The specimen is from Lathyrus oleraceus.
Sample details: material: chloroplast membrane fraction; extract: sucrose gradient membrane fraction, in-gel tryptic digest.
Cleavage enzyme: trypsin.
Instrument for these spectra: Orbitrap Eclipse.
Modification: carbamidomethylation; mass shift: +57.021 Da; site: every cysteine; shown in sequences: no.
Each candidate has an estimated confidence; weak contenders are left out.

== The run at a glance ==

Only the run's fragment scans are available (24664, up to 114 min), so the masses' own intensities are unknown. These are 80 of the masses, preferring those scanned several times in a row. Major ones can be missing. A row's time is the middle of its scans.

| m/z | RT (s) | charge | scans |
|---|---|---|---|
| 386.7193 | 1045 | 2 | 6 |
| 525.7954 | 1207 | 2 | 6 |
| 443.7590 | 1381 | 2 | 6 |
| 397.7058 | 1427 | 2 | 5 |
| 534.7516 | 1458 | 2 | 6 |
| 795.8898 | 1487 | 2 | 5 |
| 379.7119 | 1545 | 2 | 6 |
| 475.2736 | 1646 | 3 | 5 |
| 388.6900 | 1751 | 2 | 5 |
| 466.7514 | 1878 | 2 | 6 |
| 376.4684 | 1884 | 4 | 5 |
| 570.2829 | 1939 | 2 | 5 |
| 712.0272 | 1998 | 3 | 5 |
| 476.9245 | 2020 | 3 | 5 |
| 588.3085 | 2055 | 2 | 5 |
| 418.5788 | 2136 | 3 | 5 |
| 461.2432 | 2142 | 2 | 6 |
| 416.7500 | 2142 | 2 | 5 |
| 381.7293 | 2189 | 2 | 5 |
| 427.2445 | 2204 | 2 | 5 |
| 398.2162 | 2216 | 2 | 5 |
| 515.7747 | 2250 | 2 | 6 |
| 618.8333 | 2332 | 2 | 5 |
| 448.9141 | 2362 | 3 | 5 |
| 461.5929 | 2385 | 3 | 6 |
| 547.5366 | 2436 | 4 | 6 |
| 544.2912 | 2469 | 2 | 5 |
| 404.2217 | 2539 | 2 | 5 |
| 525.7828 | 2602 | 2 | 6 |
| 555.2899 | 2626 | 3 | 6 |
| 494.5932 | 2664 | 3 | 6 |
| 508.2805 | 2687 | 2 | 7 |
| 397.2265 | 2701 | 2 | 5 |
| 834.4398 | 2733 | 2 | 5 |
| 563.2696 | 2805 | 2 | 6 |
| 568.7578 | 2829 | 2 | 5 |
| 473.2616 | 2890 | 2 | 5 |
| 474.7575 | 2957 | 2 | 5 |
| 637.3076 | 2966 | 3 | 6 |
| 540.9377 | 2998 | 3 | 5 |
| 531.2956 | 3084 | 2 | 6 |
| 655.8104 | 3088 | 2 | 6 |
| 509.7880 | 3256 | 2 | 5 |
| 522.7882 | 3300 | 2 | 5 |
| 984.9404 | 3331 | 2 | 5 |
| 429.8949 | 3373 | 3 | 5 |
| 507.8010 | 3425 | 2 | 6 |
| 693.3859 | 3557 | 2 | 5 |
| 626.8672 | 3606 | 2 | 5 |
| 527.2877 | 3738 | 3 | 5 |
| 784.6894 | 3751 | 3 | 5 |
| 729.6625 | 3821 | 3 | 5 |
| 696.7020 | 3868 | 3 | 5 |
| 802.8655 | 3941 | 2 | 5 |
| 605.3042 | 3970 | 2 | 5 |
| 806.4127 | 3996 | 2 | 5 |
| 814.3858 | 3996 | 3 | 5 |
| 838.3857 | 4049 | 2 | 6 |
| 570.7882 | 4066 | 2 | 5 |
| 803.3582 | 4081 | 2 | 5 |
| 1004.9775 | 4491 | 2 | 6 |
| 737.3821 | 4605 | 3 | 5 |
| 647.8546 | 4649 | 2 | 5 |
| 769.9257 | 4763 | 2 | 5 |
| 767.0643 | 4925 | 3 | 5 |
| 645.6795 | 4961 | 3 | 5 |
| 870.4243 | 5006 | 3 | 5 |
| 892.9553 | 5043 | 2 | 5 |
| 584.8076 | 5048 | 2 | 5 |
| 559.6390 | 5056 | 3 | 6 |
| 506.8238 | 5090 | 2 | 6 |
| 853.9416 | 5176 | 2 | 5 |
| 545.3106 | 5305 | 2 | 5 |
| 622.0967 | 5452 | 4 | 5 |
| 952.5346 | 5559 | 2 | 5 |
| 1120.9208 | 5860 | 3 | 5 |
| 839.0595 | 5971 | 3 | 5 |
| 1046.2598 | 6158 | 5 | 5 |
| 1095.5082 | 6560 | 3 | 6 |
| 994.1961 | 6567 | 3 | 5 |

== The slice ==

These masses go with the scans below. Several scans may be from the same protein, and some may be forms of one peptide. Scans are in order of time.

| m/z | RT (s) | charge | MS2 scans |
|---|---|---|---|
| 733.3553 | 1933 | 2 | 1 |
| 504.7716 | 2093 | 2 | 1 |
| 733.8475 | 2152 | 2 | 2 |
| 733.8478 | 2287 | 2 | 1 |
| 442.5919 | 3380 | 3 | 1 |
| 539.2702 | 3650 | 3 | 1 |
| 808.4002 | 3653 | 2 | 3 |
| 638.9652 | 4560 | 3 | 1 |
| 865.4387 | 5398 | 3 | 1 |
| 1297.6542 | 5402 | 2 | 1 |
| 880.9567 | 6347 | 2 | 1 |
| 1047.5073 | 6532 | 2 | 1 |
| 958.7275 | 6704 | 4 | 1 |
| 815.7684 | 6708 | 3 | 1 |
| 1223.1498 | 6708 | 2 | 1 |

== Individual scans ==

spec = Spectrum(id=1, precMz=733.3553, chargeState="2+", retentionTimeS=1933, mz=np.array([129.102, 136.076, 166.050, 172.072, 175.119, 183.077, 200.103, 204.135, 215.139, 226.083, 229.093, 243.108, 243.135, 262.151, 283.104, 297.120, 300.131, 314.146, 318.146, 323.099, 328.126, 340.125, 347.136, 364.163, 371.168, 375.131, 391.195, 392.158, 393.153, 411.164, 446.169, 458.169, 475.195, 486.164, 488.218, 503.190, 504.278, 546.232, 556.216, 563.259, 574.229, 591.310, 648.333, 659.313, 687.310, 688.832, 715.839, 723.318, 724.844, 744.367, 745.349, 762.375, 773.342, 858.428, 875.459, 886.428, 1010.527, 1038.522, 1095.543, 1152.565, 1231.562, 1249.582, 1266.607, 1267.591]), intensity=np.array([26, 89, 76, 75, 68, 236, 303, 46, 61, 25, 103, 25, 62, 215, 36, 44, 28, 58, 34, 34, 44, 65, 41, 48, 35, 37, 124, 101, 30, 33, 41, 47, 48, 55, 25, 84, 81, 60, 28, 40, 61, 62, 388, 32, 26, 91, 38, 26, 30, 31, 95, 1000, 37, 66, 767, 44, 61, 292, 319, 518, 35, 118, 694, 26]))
Peptide call: AQNGGYINGSIESR
Probability correct: 99%
Other possibilities: none
From: Inactive ATP-dependent zinc metalloprotease FTSHI 5 (KIW84_063900, A0A9D4WB26)
Assignments:
762.375,y7
875.459,y8
1266.607,y12
1152.565,y11
648.333,y6
1095.543,y10
200.103,b2
1038.522,y9
183.077,b2-NH3
262.151,y2
391.195,y3
1249.582,y12-NH3
229.093,NGG internal
392.158,NGGY internal
745.349,y7-NH3
688.832,y13-H2O(2+)
136.076,imm. Y
504.278,y4
172.072,NG internal
175.119,y1
858.428,y8-NH3
591.310,y5
243.135,IE internal
215.139,IE-CO internal
574.229,b6-NH3
314.146,b3
297.120,b3-NH3
371.168,b4
411.164,b5-NH3
744.367,y7-H2O
724.844,precursor-NH3(2+)
300.131,QNG internal
687.310,b7-NH3
243.108,QN internal

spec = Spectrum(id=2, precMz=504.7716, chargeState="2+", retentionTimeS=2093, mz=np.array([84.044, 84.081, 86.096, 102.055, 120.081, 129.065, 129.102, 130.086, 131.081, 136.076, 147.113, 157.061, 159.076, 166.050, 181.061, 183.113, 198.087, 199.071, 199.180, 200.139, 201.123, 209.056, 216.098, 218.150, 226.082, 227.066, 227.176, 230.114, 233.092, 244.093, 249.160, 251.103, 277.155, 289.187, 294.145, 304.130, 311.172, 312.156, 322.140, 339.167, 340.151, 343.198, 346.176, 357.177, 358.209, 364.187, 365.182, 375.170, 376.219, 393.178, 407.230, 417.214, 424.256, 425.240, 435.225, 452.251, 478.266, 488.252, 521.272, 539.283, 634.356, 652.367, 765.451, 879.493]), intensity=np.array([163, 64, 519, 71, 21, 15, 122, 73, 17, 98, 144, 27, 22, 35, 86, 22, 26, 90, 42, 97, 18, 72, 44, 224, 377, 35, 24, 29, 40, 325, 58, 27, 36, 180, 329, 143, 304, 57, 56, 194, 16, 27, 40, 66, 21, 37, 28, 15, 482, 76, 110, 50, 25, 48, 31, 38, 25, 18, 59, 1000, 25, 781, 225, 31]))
Peptide call: ENILYSAAK
Probability correct: 99%
Other possibilities: none
From: Inactive ATP-dependent zinc metalloprotease FTSHI 5 (KIW84_063900, A0A9D4WB26)
Assignments:
539.283,y5
652.367,y6
86.096,imm. L/I
376.219,y4
226.082,b2-H2O
244.093,b2
765.451,y7
218.150,y2
339.167,b3-H2O
289.187,y3
84.044,imm. E-H2O
147.113,y1
304.130,YSA-H2O internal
129.102,y1-H2O
136.076,imm. Y
200.139,y2-H2O
393.178,YSAA internal
130.086,y1-NH3
102.055,a1
357.177,b3
84.081,imm. K-NH3
521.272,y5-H2O
249.160,LY-CO internal
322.140,YSA internal
216.098,a2
199.180,IL-CO internal
346.176,LYS-H2O internal
233.092,YS-H2O internal
452.251,b4-H2O
364.187,LYS internal
277.155,LY internal
227.066,b2-NH3
879.493,y8
435.225,LYSA internal
230.114,SAA internal
251.103,YS internal
634.356,y6-H2O
227.176,IL internal
159.076,SA internal
358.209,y4-H2O
201.123,y2-NH3
131.081,SA-CO internal
340.151,b3-NH3

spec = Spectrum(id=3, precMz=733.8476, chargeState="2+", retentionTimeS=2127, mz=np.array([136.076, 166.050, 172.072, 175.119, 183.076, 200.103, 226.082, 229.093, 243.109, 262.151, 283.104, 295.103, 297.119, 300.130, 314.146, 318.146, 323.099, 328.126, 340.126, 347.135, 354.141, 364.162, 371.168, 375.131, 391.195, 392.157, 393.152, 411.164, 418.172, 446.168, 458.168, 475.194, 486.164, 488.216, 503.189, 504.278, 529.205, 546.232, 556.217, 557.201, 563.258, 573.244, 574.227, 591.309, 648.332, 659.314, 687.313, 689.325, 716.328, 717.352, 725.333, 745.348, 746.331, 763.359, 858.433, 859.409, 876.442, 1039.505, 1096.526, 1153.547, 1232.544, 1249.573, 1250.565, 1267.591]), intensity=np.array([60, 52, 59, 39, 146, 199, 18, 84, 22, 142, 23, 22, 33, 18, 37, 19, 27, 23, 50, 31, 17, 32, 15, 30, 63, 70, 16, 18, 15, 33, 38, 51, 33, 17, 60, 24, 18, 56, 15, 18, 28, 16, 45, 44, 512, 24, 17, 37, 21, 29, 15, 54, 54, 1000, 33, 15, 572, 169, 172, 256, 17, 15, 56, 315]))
Against scan 1, the neutral mass is about 0.98 Da heavier. The peaks in common include that scan's b3, b4, y1, y2, y3, y4, y5 and y6. Moved by the same mass: scan 1's y7 to 763.359, y8 to 876.442, y9 to 1039.505, y10 to 1096.526, y11 to 1153.547.
Peptide call: AQNGGYIN[+0.9840]GSIESR
Probability correct: 99%
Other possibilities: none
From: Inactive ATP-dependent zinc metalloprotease FTSHI 5 (KIW84_063900, A0A9D4WB26)
Assignments:
763.359,y7
876.442,y8
648.332,y6
1267.591,y12
1153.547,y11
200.103,b2
1096.526,y10
1039.505,y9
183.076,b2-NH3
262.151,y2
229.093,NGG internal
392.157,NGGY internal
391.195,y3
136.076,imm. Y
172.072,NG internal
1250.565,y12-NH3
745.348,y7-H2O
746.331,y7-NH3
574.227,b6-NH3
591.309,y5
175.119,y1
314.146,b3
689.325,y13-H2O(2+)
858.433,y8-H2O
297.119,b3-NH3
504.278,y4
243.109,QN internal
300.130,QNG internal
411.164,b5-NH3
354.141,b4-NH3
687.313,b7-NH3
573.244,b6-H2O
1249.573,y12-H2O
859.409,y8-NH3
371.168,b4
725.333,precursor-NH3(2+)

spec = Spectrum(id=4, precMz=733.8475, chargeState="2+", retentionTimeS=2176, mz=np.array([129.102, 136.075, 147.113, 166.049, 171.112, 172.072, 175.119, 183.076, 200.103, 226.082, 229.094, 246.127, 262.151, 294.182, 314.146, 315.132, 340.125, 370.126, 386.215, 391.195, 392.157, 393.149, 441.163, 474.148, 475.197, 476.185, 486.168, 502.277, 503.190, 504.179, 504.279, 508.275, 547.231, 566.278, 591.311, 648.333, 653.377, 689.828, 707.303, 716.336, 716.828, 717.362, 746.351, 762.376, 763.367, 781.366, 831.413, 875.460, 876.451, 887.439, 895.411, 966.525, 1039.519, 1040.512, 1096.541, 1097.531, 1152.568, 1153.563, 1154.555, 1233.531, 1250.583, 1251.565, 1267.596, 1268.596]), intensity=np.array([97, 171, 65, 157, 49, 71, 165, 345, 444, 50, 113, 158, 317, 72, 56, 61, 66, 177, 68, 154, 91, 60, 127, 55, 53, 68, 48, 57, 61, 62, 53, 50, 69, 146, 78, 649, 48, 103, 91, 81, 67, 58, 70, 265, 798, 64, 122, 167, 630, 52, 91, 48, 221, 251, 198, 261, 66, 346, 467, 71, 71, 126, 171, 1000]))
Same precursor as scan 3. Recurring here: that scan's y5, y6, y7, y8, y9, y10, y11 and y12.
Peptide call: AQNGGYIN[+0.9840]GSIESR
Probability correct: 98%
Other possibilities: none
From: Inactive ATP-dependent zinc metalloprotease FTSHI 5 (KIW84_063900, A0A9D4WB26)
Assignments:
763.367,y7
648.333,y6
876.451,y8
200.103,b2
1153.563,y11
183.076,b2-NH3
262.151,y2
1039.519,y9
1096.541,y10
136.075,imm. Y
1267.596,y12
175.119,y1
391.195,y3
229.094,NGG internal
689.828,y13-NH3(2+)
392.157,NGGY internal
591.311,y5
1250.583,y12-NH3
172.072,NG internal
314.146,b3
504.279,y4

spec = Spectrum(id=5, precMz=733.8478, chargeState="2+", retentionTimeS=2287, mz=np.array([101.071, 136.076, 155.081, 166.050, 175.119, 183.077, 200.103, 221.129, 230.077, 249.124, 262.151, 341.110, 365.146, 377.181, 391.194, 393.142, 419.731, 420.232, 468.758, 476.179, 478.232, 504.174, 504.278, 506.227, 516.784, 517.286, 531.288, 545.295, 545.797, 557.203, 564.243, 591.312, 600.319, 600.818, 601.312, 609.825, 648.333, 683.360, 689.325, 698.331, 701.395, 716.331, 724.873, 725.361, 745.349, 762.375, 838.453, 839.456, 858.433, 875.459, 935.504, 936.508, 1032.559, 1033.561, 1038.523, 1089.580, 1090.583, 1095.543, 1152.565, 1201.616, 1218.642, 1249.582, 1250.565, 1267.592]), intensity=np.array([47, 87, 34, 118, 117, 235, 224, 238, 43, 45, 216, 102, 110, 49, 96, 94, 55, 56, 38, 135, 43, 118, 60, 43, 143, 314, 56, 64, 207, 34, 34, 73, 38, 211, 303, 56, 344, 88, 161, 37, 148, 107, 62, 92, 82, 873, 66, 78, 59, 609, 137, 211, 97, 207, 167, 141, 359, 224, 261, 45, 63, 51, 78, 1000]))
Same precursor as scan 3, but 3 min later. A modification may sit on another residue here, which would move the fragments between the two sites. The peaks in common include that scan's b2, y1, y2, y3, y4, y5, y6 and y12.
Peptide call: AQN[+0.9840]GGYINGSIESR
Probability correct: 99%
Other possibilities: none
From: Inactive ATP-dependent zinc metalloprotease FTSHI 5 (KIW84_063900, A0A9D4WB26)
Assignments:
1267.592,y12
762.375,y7
875.459,y8
648.333,y6
1152.565,y11
183.077,b2-NH3
200.103,b2
1095.543,y10
262.151,y2
1038.523,y9
689.325,y13-H2O(2+)
175.119,y1
391.194,y3
393.142,N[+0.9840]GGY internal
136.076,imm. Y
745.349,y7-NH3
1250.565,y12-NH3
591.312,y5
504.278,y4
858.433,y8-NH3
1249.582,y12-H2O
101.071,imm. Q
230.077,N[+0.9840]GG internal
698.331,y13(2+)

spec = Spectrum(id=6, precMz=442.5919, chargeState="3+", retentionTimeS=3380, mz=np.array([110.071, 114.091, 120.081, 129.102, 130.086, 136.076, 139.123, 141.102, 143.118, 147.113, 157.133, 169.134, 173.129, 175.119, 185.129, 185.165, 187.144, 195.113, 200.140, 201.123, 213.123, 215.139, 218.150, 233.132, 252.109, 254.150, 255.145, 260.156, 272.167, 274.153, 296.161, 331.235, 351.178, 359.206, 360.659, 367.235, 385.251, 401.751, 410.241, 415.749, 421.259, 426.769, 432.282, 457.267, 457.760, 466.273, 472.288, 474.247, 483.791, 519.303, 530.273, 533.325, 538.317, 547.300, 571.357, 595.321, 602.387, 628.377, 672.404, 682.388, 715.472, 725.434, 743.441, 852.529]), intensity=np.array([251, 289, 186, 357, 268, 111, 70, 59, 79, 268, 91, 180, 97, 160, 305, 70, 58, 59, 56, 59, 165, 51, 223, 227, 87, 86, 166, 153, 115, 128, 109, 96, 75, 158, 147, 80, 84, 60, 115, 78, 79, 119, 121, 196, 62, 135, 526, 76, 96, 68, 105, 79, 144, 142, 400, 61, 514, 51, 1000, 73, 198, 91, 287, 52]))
Peptide call: M[+15.9949]LVNHLGLTLAK
Probability correct: 99%
Other possibilities: none
From: Inactive ATP-dependent zinc metalloprotease FTSHI 5 (KIW84_063900, A0A9D4WB26)
Assignments:
602.387,y6
129.102,y1-H2O
130.086,y1-NH3
147.113,y1
110.071,imm. H
233.132,a2
218.150,y2
715.472,y7
547.300,b5-CH4SO
432.282,y4
426.769,y8(2+)
410.241,b4-CH4SO
483.791,y9(2+)
331.235,y3
421.259,precursor-CH4SO(3+)
533.325,y10(2+)
351.178,VNH internal
201.123,y2-NH3
200.140,y2-H2O
852.529,y8

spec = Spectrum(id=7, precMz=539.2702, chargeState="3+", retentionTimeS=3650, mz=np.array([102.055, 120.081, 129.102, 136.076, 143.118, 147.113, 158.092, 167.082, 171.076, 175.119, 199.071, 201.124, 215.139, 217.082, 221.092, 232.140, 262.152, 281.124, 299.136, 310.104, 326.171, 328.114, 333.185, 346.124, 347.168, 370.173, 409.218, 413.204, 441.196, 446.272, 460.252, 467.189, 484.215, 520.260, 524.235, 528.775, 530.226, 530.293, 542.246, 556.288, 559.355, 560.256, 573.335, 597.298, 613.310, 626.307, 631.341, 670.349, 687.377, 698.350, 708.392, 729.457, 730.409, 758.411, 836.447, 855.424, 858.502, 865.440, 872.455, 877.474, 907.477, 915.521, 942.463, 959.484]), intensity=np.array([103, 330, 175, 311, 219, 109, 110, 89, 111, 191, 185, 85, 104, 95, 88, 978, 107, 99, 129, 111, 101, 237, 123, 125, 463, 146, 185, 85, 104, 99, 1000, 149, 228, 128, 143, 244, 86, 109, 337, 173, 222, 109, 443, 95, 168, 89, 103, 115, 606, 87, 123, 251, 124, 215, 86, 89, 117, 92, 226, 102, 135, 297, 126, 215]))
Peptide call: ESELTPSNANILDGR
Probability correct: 99%
Other possibilities: none
From: peptidylprolyl isomerase (KIW84_011487, A0A9D5BF26)
Assignments:
460.252,y4
232.140,y2
687.377,y6
347.168,y3
573.335,y5
542.246,b5-H2O
528.775,y10(2+)
328.114,b3-H2O
484.215,PSNAN internal
872.455,y8
758.411,y7
959.484,y9
175.119,y1
199.071,b2-H2O
370.173,PSNA internal
299.136,PSN internal
520.260,y10-NH3(2+)
942.463,y9-NH3
346.124,b3
670.349,y6-NH3
158.092,y1-NH3
560.256,b5
215.139,LT internal
441.196,b4-H2O
102.055,a1
281.124,PSN-H2O internal
217.082,b2
597.298,PSNANI internal
855.424,y8-NH3
Another precursor seems to contribute: YGEGLLLGTR (2+, m/z 539.80): b2 221.092, y4 446.272, y5 559.355, y7 729.457, y8 858.502, y9 915.521

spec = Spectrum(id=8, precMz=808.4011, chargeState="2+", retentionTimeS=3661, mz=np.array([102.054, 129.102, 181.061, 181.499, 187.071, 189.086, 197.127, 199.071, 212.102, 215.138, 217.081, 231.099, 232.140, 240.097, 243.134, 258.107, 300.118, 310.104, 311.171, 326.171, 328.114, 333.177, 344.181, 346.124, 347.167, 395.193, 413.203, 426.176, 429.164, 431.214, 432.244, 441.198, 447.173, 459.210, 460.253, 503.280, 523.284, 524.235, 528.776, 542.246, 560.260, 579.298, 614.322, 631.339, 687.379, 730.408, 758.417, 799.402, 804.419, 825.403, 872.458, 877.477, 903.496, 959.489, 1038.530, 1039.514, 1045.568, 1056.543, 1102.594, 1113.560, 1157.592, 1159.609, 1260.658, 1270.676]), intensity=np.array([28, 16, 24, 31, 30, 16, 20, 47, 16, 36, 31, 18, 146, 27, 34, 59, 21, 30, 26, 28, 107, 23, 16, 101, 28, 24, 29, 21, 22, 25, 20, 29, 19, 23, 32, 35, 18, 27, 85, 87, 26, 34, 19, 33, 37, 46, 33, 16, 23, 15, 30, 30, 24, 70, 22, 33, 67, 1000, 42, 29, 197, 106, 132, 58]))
Same neutral mass as scan 7, in a different charge state and at about the same time. The peaks in common include scan 7's y2, y3, y4, y6, y7, y8, y9 and y10(2+).
Peptide call: ESELTPSNANILDGR
Probability correct: 99%
Other possibilities: none
From: peptidylprolyl isomerase (KIW84_011487, A0A9D5BF26)
Assignments:
1056.543,y10
1157.592,y11
232.140,y2
328.114,b3-H2O
346.124,b3
542.246,b5-H2O
528.776,y10(2+)
959.489,y9
1270.676,y12
199.071,b2-H2O
687.379,y6
215.138,LT internal
579.298,y11(2+)
243.134,EL internal
1039.514,y10-NH3
758.417,y7
460.253,y4
217.081,b2
872.458,y8
441.198,b4-H2O
347.167,y3
102.054,a1
326.171,ELT-H2O internal
560.260,b5
431.214,a4
459.210,b4
1038.530,y10-H2O
197.127,LT-H2O internal
799.402,precursor-H2O(2+)
189.086,a2
344.181,ELT internal

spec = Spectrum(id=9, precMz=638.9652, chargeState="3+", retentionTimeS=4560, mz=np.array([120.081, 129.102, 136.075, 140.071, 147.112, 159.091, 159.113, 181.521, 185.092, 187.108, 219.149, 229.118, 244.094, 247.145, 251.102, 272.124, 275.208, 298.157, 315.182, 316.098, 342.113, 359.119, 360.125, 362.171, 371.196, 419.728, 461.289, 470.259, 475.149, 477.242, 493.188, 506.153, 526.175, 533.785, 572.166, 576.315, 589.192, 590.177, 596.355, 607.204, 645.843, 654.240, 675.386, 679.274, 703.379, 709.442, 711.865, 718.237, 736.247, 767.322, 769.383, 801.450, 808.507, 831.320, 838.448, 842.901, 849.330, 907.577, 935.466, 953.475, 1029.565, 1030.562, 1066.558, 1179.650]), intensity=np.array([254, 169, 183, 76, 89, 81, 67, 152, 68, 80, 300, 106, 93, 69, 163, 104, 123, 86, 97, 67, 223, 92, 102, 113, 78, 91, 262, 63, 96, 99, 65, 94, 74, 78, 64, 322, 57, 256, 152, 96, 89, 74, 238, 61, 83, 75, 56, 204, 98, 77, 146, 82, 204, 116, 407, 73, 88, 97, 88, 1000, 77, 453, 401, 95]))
Peptide call: ETM[+15.9949]DDQLIDYVDWKK
Probability correct: 99%
Other possibilities: none
From: Inactive ATP-dependent zinc metalloprotease FTSHI 5 (KIW84_063900, A0A9D4WB26)
Assignments:
953.475,y7
838.448,y6
1066.558,y8
576.315,y4
461.289,y3
590.177,b5-H2O
675.386,y5
718.237,b6-H2O
136.075,imm. Y
129.102,y1-H2O
769.383,y12(2+)
275.208,y2
831.320,b7-H2O
229.118,ID internal
360.125,b3-H2O
477.242,y7(2+)
736.247,b6
315.182,WK internal
475.149,b4-H2O
1179.650,y9
506.153,M[+15.9949]DDQ internal
244.094,DQ internal
359.119,DDQ internal
419.728,y6(2+)
645.843,y10-NH3(2+)
147.112,y1
849.330,b7
935.466,y7-H2O
159.091,imm. W
533.785,y8(2+)
842.901,y13(2+)
711.865,y11(2+)
Another precursor seems to contribute: GVDVVVIPAGVPR (2+, m/z 639.38): b3 272.124, b4 371.196, b5 470.259, y6 596.355, y7 709.442, y8 808.507, y9 907.577

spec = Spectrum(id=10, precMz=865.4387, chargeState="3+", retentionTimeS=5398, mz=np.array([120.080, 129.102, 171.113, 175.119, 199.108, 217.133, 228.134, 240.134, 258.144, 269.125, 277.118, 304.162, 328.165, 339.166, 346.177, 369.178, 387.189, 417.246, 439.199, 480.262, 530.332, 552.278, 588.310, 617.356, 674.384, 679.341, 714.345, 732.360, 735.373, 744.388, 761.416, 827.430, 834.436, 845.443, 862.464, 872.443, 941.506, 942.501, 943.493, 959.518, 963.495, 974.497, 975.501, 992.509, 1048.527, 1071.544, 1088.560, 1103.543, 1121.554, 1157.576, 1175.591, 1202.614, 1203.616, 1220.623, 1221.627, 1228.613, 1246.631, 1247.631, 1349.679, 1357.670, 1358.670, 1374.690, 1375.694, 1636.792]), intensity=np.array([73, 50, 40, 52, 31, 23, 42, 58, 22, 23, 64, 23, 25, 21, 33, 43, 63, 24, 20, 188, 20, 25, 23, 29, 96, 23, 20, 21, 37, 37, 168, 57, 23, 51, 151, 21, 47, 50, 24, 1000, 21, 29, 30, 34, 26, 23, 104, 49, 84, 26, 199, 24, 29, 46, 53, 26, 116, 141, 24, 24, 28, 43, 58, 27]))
Peptide call: EKEPFTLFEVQASEPTSGSLLER
Probability correct: 99%
Other possibilities: none
From: Inactive ATP-dependent zinc metalloprotease FTSHI 5 (KIW84_063900, A0A9D4WB26)
Assignments:
959.518,y9
1175.591,y11
480.262,y9(2+)
761.416,y7
862.464,y8
1247.631,y12 isotope
1246.631,y12
1088.560,y10
674.384,y6
1121.554,b9
120.080,imm. F
277.118,FE internal
387.189,b3
240.134,b2-H2O
1375.694,y13 isotope
827.430,b7-H2O
1221.627,b10 isotope
175.119,y1
845.443,b7
942.501,y9-H2O isotope
1103.543,b9-H2O
941.506,y9-H2O
1220.623,b10
1374.690,y13
369.178,b3-H2O
228.134,VQ internal
171.113,PT-CO internal
744.388,y7-NH3
735.373,PFTLFE internal
992.509,b8
346.177,PFT internal
199.108,PT internal
975.501,b8-H2O isotope
1203.616,b10-H2O isotope
974.497,b8-H2O
1358.670,y13-NH3 isotope
1228.613,y12-H2O
1157.576,y11-H2O
552.278,b9-H2O(2+)
328.165,PFT-H2O internal
1357.670,y13-NH3
417.246,y3
1202.614,b10-H2O
679.341,y13-NH3(2+)
304.162,y2
258.144,b2
732.360,b6
714.345,b6-H2O
530.332,y4

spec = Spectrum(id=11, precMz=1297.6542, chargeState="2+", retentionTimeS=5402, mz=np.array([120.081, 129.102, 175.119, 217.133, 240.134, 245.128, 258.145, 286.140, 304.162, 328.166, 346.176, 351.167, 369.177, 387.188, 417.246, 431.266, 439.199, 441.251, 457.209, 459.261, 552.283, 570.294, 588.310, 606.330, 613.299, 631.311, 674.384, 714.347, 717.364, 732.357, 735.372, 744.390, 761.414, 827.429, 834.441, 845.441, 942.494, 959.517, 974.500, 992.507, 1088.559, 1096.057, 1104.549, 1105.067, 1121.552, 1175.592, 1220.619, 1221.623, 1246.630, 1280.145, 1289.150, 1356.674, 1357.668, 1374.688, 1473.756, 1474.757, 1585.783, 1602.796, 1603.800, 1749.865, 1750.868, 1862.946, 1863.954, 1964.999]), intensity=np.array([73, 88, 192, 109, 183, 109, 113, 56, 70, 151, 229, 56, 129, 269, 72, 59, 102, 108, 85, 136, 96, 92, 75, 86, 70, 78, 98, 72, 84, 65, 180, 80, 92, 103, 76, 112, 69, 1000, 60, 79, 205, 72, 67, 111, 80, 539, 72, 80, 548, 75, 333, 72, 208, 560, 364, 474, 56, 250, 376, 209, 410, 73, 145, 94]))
Same neutral mass as scan 10, at another charge and at about the same time. Recurring here: scan 10's y3, y6, y7, y9, y10, y11, y12 and y13.
Peptide call: EKEPFTLFEVQASEPTSGSLLER
Probability correct: 99%
Other possibilities: none
From: Inactive ATP-dependent zinc metalloprotease FTSHI 5 (KIW84_063900, A0A9D4WB26)
Assignments:
959.517,y9
1374.688,y13
1246.630,y12
1175.592,y11
1474.757,y14 isotope
1750.868,y16 isotope
1603.800,y15 isotope
1473.756,y14
1289.150,precursor-NH3(2+)
387.188,b3
1602.796,y15
346.176,PFT internal
1749.865,y16
1357.668,y13-NH3
1088.559,y10
175.119,y1
240.134,b2-H2O
735.372,PFTLFE internal
328.166,PFT-H2O internal
1863.954,y17 isotope
459.261,PFTL internal
369.177,b3-H2O
258.145,b2
845.441,b7
245.128,PF internal
217.133,PF-CO internal
827.429,b7-H2O
674.384,y6
761.414,y7
606.330,PFTLF internal
1121.552,b9
1221.623,b10 isotope
744.390,y7-NH3
992.507,b8
631.311,b5
120.081,imm. F
1862.946,y17
1356.674,y13-H2O
417.246,y3
714.347,b6-H2O
1096.057,y20-NH3(2+)
1220.619,b10
304.162,y2
613.299,b5-H2O
942.494,y9-NH3
732.357,b6
974.500,b8-H2O
1585.783,y15-NH3
286.140,PTS internal

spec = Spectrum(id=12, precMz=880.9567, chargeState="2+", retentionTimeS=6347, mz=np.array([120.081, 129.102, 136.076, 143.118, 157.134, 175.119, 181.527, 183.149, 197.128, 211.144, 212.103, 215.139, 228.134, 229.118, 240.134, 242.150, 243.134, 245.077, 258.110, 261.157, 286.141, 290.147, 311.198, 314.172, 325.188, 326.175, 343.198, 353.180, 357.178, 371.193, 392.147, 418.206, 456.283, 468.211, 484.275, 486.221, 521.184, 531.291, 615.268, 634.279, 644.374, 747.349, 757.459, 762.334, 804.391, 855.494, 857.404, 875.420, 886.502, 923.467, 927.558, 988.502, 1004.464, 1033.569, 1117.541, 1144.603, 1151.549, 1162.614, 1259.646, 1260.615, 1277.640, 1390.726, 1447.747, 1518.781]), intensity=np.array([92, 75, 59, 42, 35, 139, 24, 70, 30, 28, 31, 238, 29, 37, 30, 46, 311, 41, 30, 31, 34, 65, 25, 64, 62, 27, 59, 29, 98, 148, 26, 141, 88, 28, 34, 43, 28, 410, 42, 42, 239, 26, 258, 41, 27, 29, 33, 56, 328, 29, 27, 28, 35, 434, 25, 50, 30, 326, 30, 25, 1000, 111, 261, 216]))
Peptide call: LEAGIDEFELILQDR
Probability correct: 99%
Other possibilities: none
From: peptidylprolyl isomerase (KIW84_011487, A0A9D5BF26)
Assignments:
1277.640,y10
1033.569,y8
531.291,y4
886.502,y7
1162.614,y9
243.134,b2
1447.747,y12
757.459,y6
644.374,y5
215.139,a2
1518.781,y13
371.193,b4
418.206,y3
175.119,y1
1390.726,y11
357.178,LQD internal
120.081,imm. F
456.283,a5
290.147,y2
314.172,b3
343.198,a4
875.420,b8
1144.603,y9-H2O
242.150,LQ internal
245.077,DE internal
229.118,ID internal
1004.464,b9
484.275,b5
286.141,GID internal
857.404,b8-H2O
258.110,EAG internal
353.180,b4-H2O
392.147,DEF internal
1117.541,b10
1260.615,y10-NH3

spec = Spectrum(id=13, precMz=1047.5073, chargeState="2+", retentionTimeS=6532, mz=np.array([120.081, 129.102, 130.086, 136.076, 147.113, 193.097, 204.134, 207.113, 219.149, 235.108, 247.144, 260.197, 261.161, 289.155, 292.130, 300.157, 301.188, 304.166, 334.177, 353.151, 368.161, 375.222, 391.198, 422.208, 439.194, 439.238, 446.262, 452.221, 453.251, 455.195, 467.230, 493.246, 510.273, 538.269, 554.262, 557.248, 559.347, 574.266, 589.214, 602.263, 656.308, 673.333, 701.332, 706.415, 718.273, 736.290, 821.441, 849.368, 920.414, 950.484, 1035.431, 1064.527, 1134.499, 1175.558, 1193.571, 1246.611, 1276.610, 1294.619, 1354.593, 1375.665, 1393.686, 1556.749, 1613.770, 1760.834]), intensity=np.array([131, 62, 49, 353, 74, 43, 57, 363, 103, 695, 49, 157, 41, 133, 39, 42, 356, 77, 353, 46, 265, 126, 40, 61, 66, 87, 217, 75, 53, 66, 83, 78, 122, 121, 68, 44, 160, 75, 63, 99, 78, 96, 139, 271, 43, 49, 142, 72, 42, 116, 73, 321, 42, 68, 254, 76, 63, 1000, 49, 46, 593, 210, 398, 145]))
Peptide call: YAVFGYVTENEDFLADLK
Probability correct: 99%
Other possibilities: none
From: peptidylprolyl isomerase (KIW84_011487, A0A9D5BF26)
Assignments:
1294.619,y11
235.108,b2
1393.686,y12
1613.770,y14
207.113,a2
136.076,imm. Y
334.177,b3
1064.527,y9
706.415,y6
368.161,FGY internal
1193.571,y10
446.262,y4
1556.749,y13
559.347,y5
260.197,y2
1760.834,y15
821.441,y7
701.332,b6
120.081,imm. F
375.222,y3
510.273,a5
538.269,b5
950.484,y8
219.149,VF-CO internal
673.333,a6
467.230,VFGY internal
304.166,VFG internal
147.113,y1
1175.558,y10-H2O
1276.610,y11-H2O
129.102,y1-H2O
130.086,y1-NH3
247.144,VF internal
1375.665,y12-H2O
300.157,LAD internal
261.161,FL internal

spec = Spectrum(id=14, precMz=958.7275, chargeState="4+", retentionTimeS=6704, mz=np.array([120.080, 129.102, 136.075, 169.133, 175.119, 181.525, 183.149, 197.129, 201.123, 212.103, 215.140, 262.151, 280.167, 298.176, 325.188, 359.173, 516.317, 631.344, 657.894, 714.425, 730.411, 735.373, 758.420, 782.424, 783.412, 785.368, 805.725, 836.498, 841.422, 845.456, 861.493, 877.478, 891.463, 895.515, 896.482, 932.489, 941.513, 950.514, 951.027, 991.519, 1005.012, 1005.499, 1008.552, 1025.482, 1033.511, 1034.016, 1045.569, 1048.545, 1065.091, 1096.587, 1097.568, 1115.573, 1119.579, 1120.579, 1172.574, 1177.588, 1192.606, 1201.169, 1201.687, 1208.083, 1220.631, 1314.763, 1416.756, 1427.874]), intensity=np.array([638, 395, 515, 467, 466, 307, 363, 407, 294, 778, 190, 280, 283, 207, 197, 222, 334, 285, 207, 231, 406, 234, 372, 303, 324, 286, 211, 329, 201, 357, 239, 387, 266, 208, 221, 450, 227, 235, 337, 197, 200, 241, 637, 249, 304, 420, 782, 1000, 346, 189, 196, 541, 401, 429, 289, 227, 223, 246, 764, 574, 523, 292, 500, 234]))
Peptide call: IKDNPNVDECVFHIVLDGYNAPVTAGNFVDLVER picked at isotope +2
Probability correct: 75%
Other possibilities: IKDNPNVDECVFHIVLDGYN[+0.9840]APVTAGNFVDLVER picked at isotope +1 5%
From: peptidylprolyl isomerase (KIW84_011487, A0A9D5BF26), if the peptide is right
Assignments, assuming the first:
1048.545,y9
120.080,imm. F
1220.631,y11
136.075,imm. Y
1416.756,y13
175.119,y1
1120.579,y10 isotope
1034.016,b18(2+) isotope
730.411,y6
1119.579,y10
877.478,y7
516.317,y4
1033.511,b18(2+)
631.344,y5
280.167,PVT-H2O internal
1025.482,b9
298.176,PVT internal
1005.012,b17(2+)
991.519,y8

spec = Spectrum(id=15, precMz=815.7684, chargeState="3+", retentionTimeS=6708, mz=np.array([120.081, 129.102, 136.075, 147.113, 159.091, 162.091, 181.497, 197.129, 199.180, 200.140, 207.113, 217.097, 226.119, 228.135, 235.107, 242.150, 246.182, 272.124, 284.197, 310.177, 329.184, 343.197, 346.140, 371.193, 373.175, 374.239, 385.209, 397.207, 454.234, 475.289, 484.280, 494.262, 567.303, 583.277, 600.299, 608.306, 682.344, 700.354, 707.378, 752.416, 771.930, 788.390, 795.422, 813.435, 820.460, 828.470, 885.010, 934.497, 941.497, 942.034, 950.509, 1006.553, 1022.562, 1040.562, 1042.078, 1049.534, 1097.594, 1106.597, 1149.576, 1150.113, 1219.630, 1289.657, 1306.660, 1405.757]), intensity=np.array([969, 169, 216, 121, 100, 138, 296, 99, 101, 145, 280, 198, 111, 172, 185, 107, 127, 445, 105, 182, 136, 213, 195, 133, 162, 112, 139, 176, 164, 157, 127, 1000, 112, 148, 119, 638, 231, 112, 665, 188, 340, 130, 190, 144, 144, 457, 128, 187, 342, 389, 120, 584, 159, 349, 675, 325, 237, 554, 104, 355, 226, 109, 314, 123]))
Peptide call: VGDVIESIQVVSGLDNLVNPSYK
Probability correct: 99%
Other possibilities: none
From: peptidylprolyl isomerase (KIW84_011487, A0A9D5BF26)
Assignments:
494.262,y4
707.378,y6
608.306,y5
272.124,b3
1040.562,b10
941.497,b9
1049.534,y9
1306.660,y12
682.344,b7-H2O
1219.630,y11
136.075,imm. Y
343.197,a4
795.422,b8-H2O
934.497,y8
310.177,y2
397.207,y3
228.135,QV internal
129.102,a2
373.175,SGLD internal
1022.562,b10-H2O
200.140,QV-CO internal
813.435,b8
820.460,y7
385.209,GDVI internal
329.184,SIQ internal
371.193,b4
484.280,b5
147.113,y1
700.354,b7
1289.657,y12-NH3
242.150,IQ internal

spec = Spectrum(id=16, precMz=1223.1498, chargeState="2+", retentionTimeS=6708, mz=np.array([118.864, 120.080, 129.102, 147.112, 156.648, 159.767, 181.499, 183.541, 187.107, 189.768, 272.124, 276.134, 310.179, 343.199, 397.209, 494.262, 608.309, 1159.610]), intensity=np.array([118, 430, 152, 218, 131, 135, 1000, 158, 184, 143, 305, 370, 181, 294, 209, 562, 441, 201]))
Same neutral mass as scan 15, in a different charge state and at about the same time. The peaks in common include that scan's b3, y1, y2, y3, y4 and y5.
Peptide call: VGDVIESIQVVSGLDNLVNPSYK
Probability correct: 90%
Other possibilities: none
From: peptidylprolyl isomerase (KIW84_011487, A0A9D5BF26)
Assignments:
494.262,y4
608.309,y5
272.124,b3
343.199,VVSG internal
147.112,y1
397.209,y3
310.179,y2
129.102,a2

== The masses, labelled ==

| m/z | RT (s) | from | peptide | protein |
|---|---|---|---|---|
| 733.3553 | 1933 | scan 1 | AQNGGYINGSIESR | Inactive ATP-dependent zinc metalloprotease FTSHI 5 (A0A9D4WB26) |
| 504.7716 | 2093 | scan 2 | ENILYSAAK | Inactive ATP-dependent zinc metalloprotease FTSHI 5 (A0A9D4WB26) |
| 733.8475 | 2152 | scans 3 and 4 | AQNGGYIN[+0.9840]GSIESR | Inactive ATP-dependent zinc metalloprotease FTSHI 5 (A0A9D4WB26) |
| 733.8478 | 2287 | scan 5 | AQN[+0.9840]GGYINGSIESR | Inactive ATP-dependent zinc metalloprotease FTSHI 5 (A0A9D4WB26) |
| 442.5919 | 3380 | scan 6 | M[+15.9949]LVNHLGLTLAK | Inactive ATP-dependent zinc metalloprotease FTSHI 5 (A0A9D4WB26) |
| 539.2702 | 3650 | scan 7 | ESELTPSNANILDGR | peptidylprolyl isomerase (A0A9D5BF26) |
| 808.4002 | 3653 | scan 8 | ESELTPSNANILDGR | peptidylprolyl isomerase (A0A9D5BF26) |
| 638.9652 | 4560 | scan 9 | ETM[+15.9949]DDQLIDYVDWKK | Inactive ATP-dependent zinc metalloprotease FTSHI 5 (A0A9D4WB26) |
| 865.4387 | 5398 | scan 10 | EKEPFTLFEVQASEPTSGSLLER | Inactive ATP-dependent zinc metalloprotease FTSHI 5 (A0A9D4WB26) |
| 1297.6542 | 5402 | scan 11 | EKEPFTLFEVQASEPTSGSLLER | Inactive ATP-dependent zinc metalloprotease FTSHI 5 (A0A9D4WB26) |
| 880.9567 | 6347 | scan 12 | LEAGIDEFELILQDR | peptidylprolyl isomerase (A0A9D5BF26) |
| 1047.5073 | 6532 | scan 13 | YAVFGYVTENEDFLADLK | peptidylprolyl isomerase (A0A9D5BF26) |
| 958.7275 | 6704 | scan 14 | IKDNPNVDECVFHIVLDGYNAPVTAGNFVDLVER picked at isotope +2 (uncertain) | peptidylprolyl isomerase (A0A9D5BF26), if the peptide is right |
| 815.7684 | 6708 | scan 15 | VGDVIESIQVVSGLDNLVNPSYK | peptidylprolyl isomerase (A0A9D5BF26) |
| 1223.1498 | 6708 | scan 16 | VGDVIESIQVVSGLDNLVNPSYK | peptidylprolyl isomerase (A0A9D5BF26) |

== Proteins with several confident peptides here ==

- Scans 1, 2, 3, 4, 5, 6, 9, 10 and 11: 5 peptides of Inactive ATP-dependent zinc metalloprotease FTSHI 5 (KIW84_063900, A0A9D4WB26). These scans cover residues 865-888, 953-964, 1042-1055 and 1189-1211 of its 1222 residues.
- Scans 7, 8, 12, 13, 15 and 16: 4 peptides of peptidylprolyl isomerase (KIW84_011487, A0A9D5BF26). These scans cover residues 196-210 and 395-450 of its 453 residues. Scan 14 may belong here too.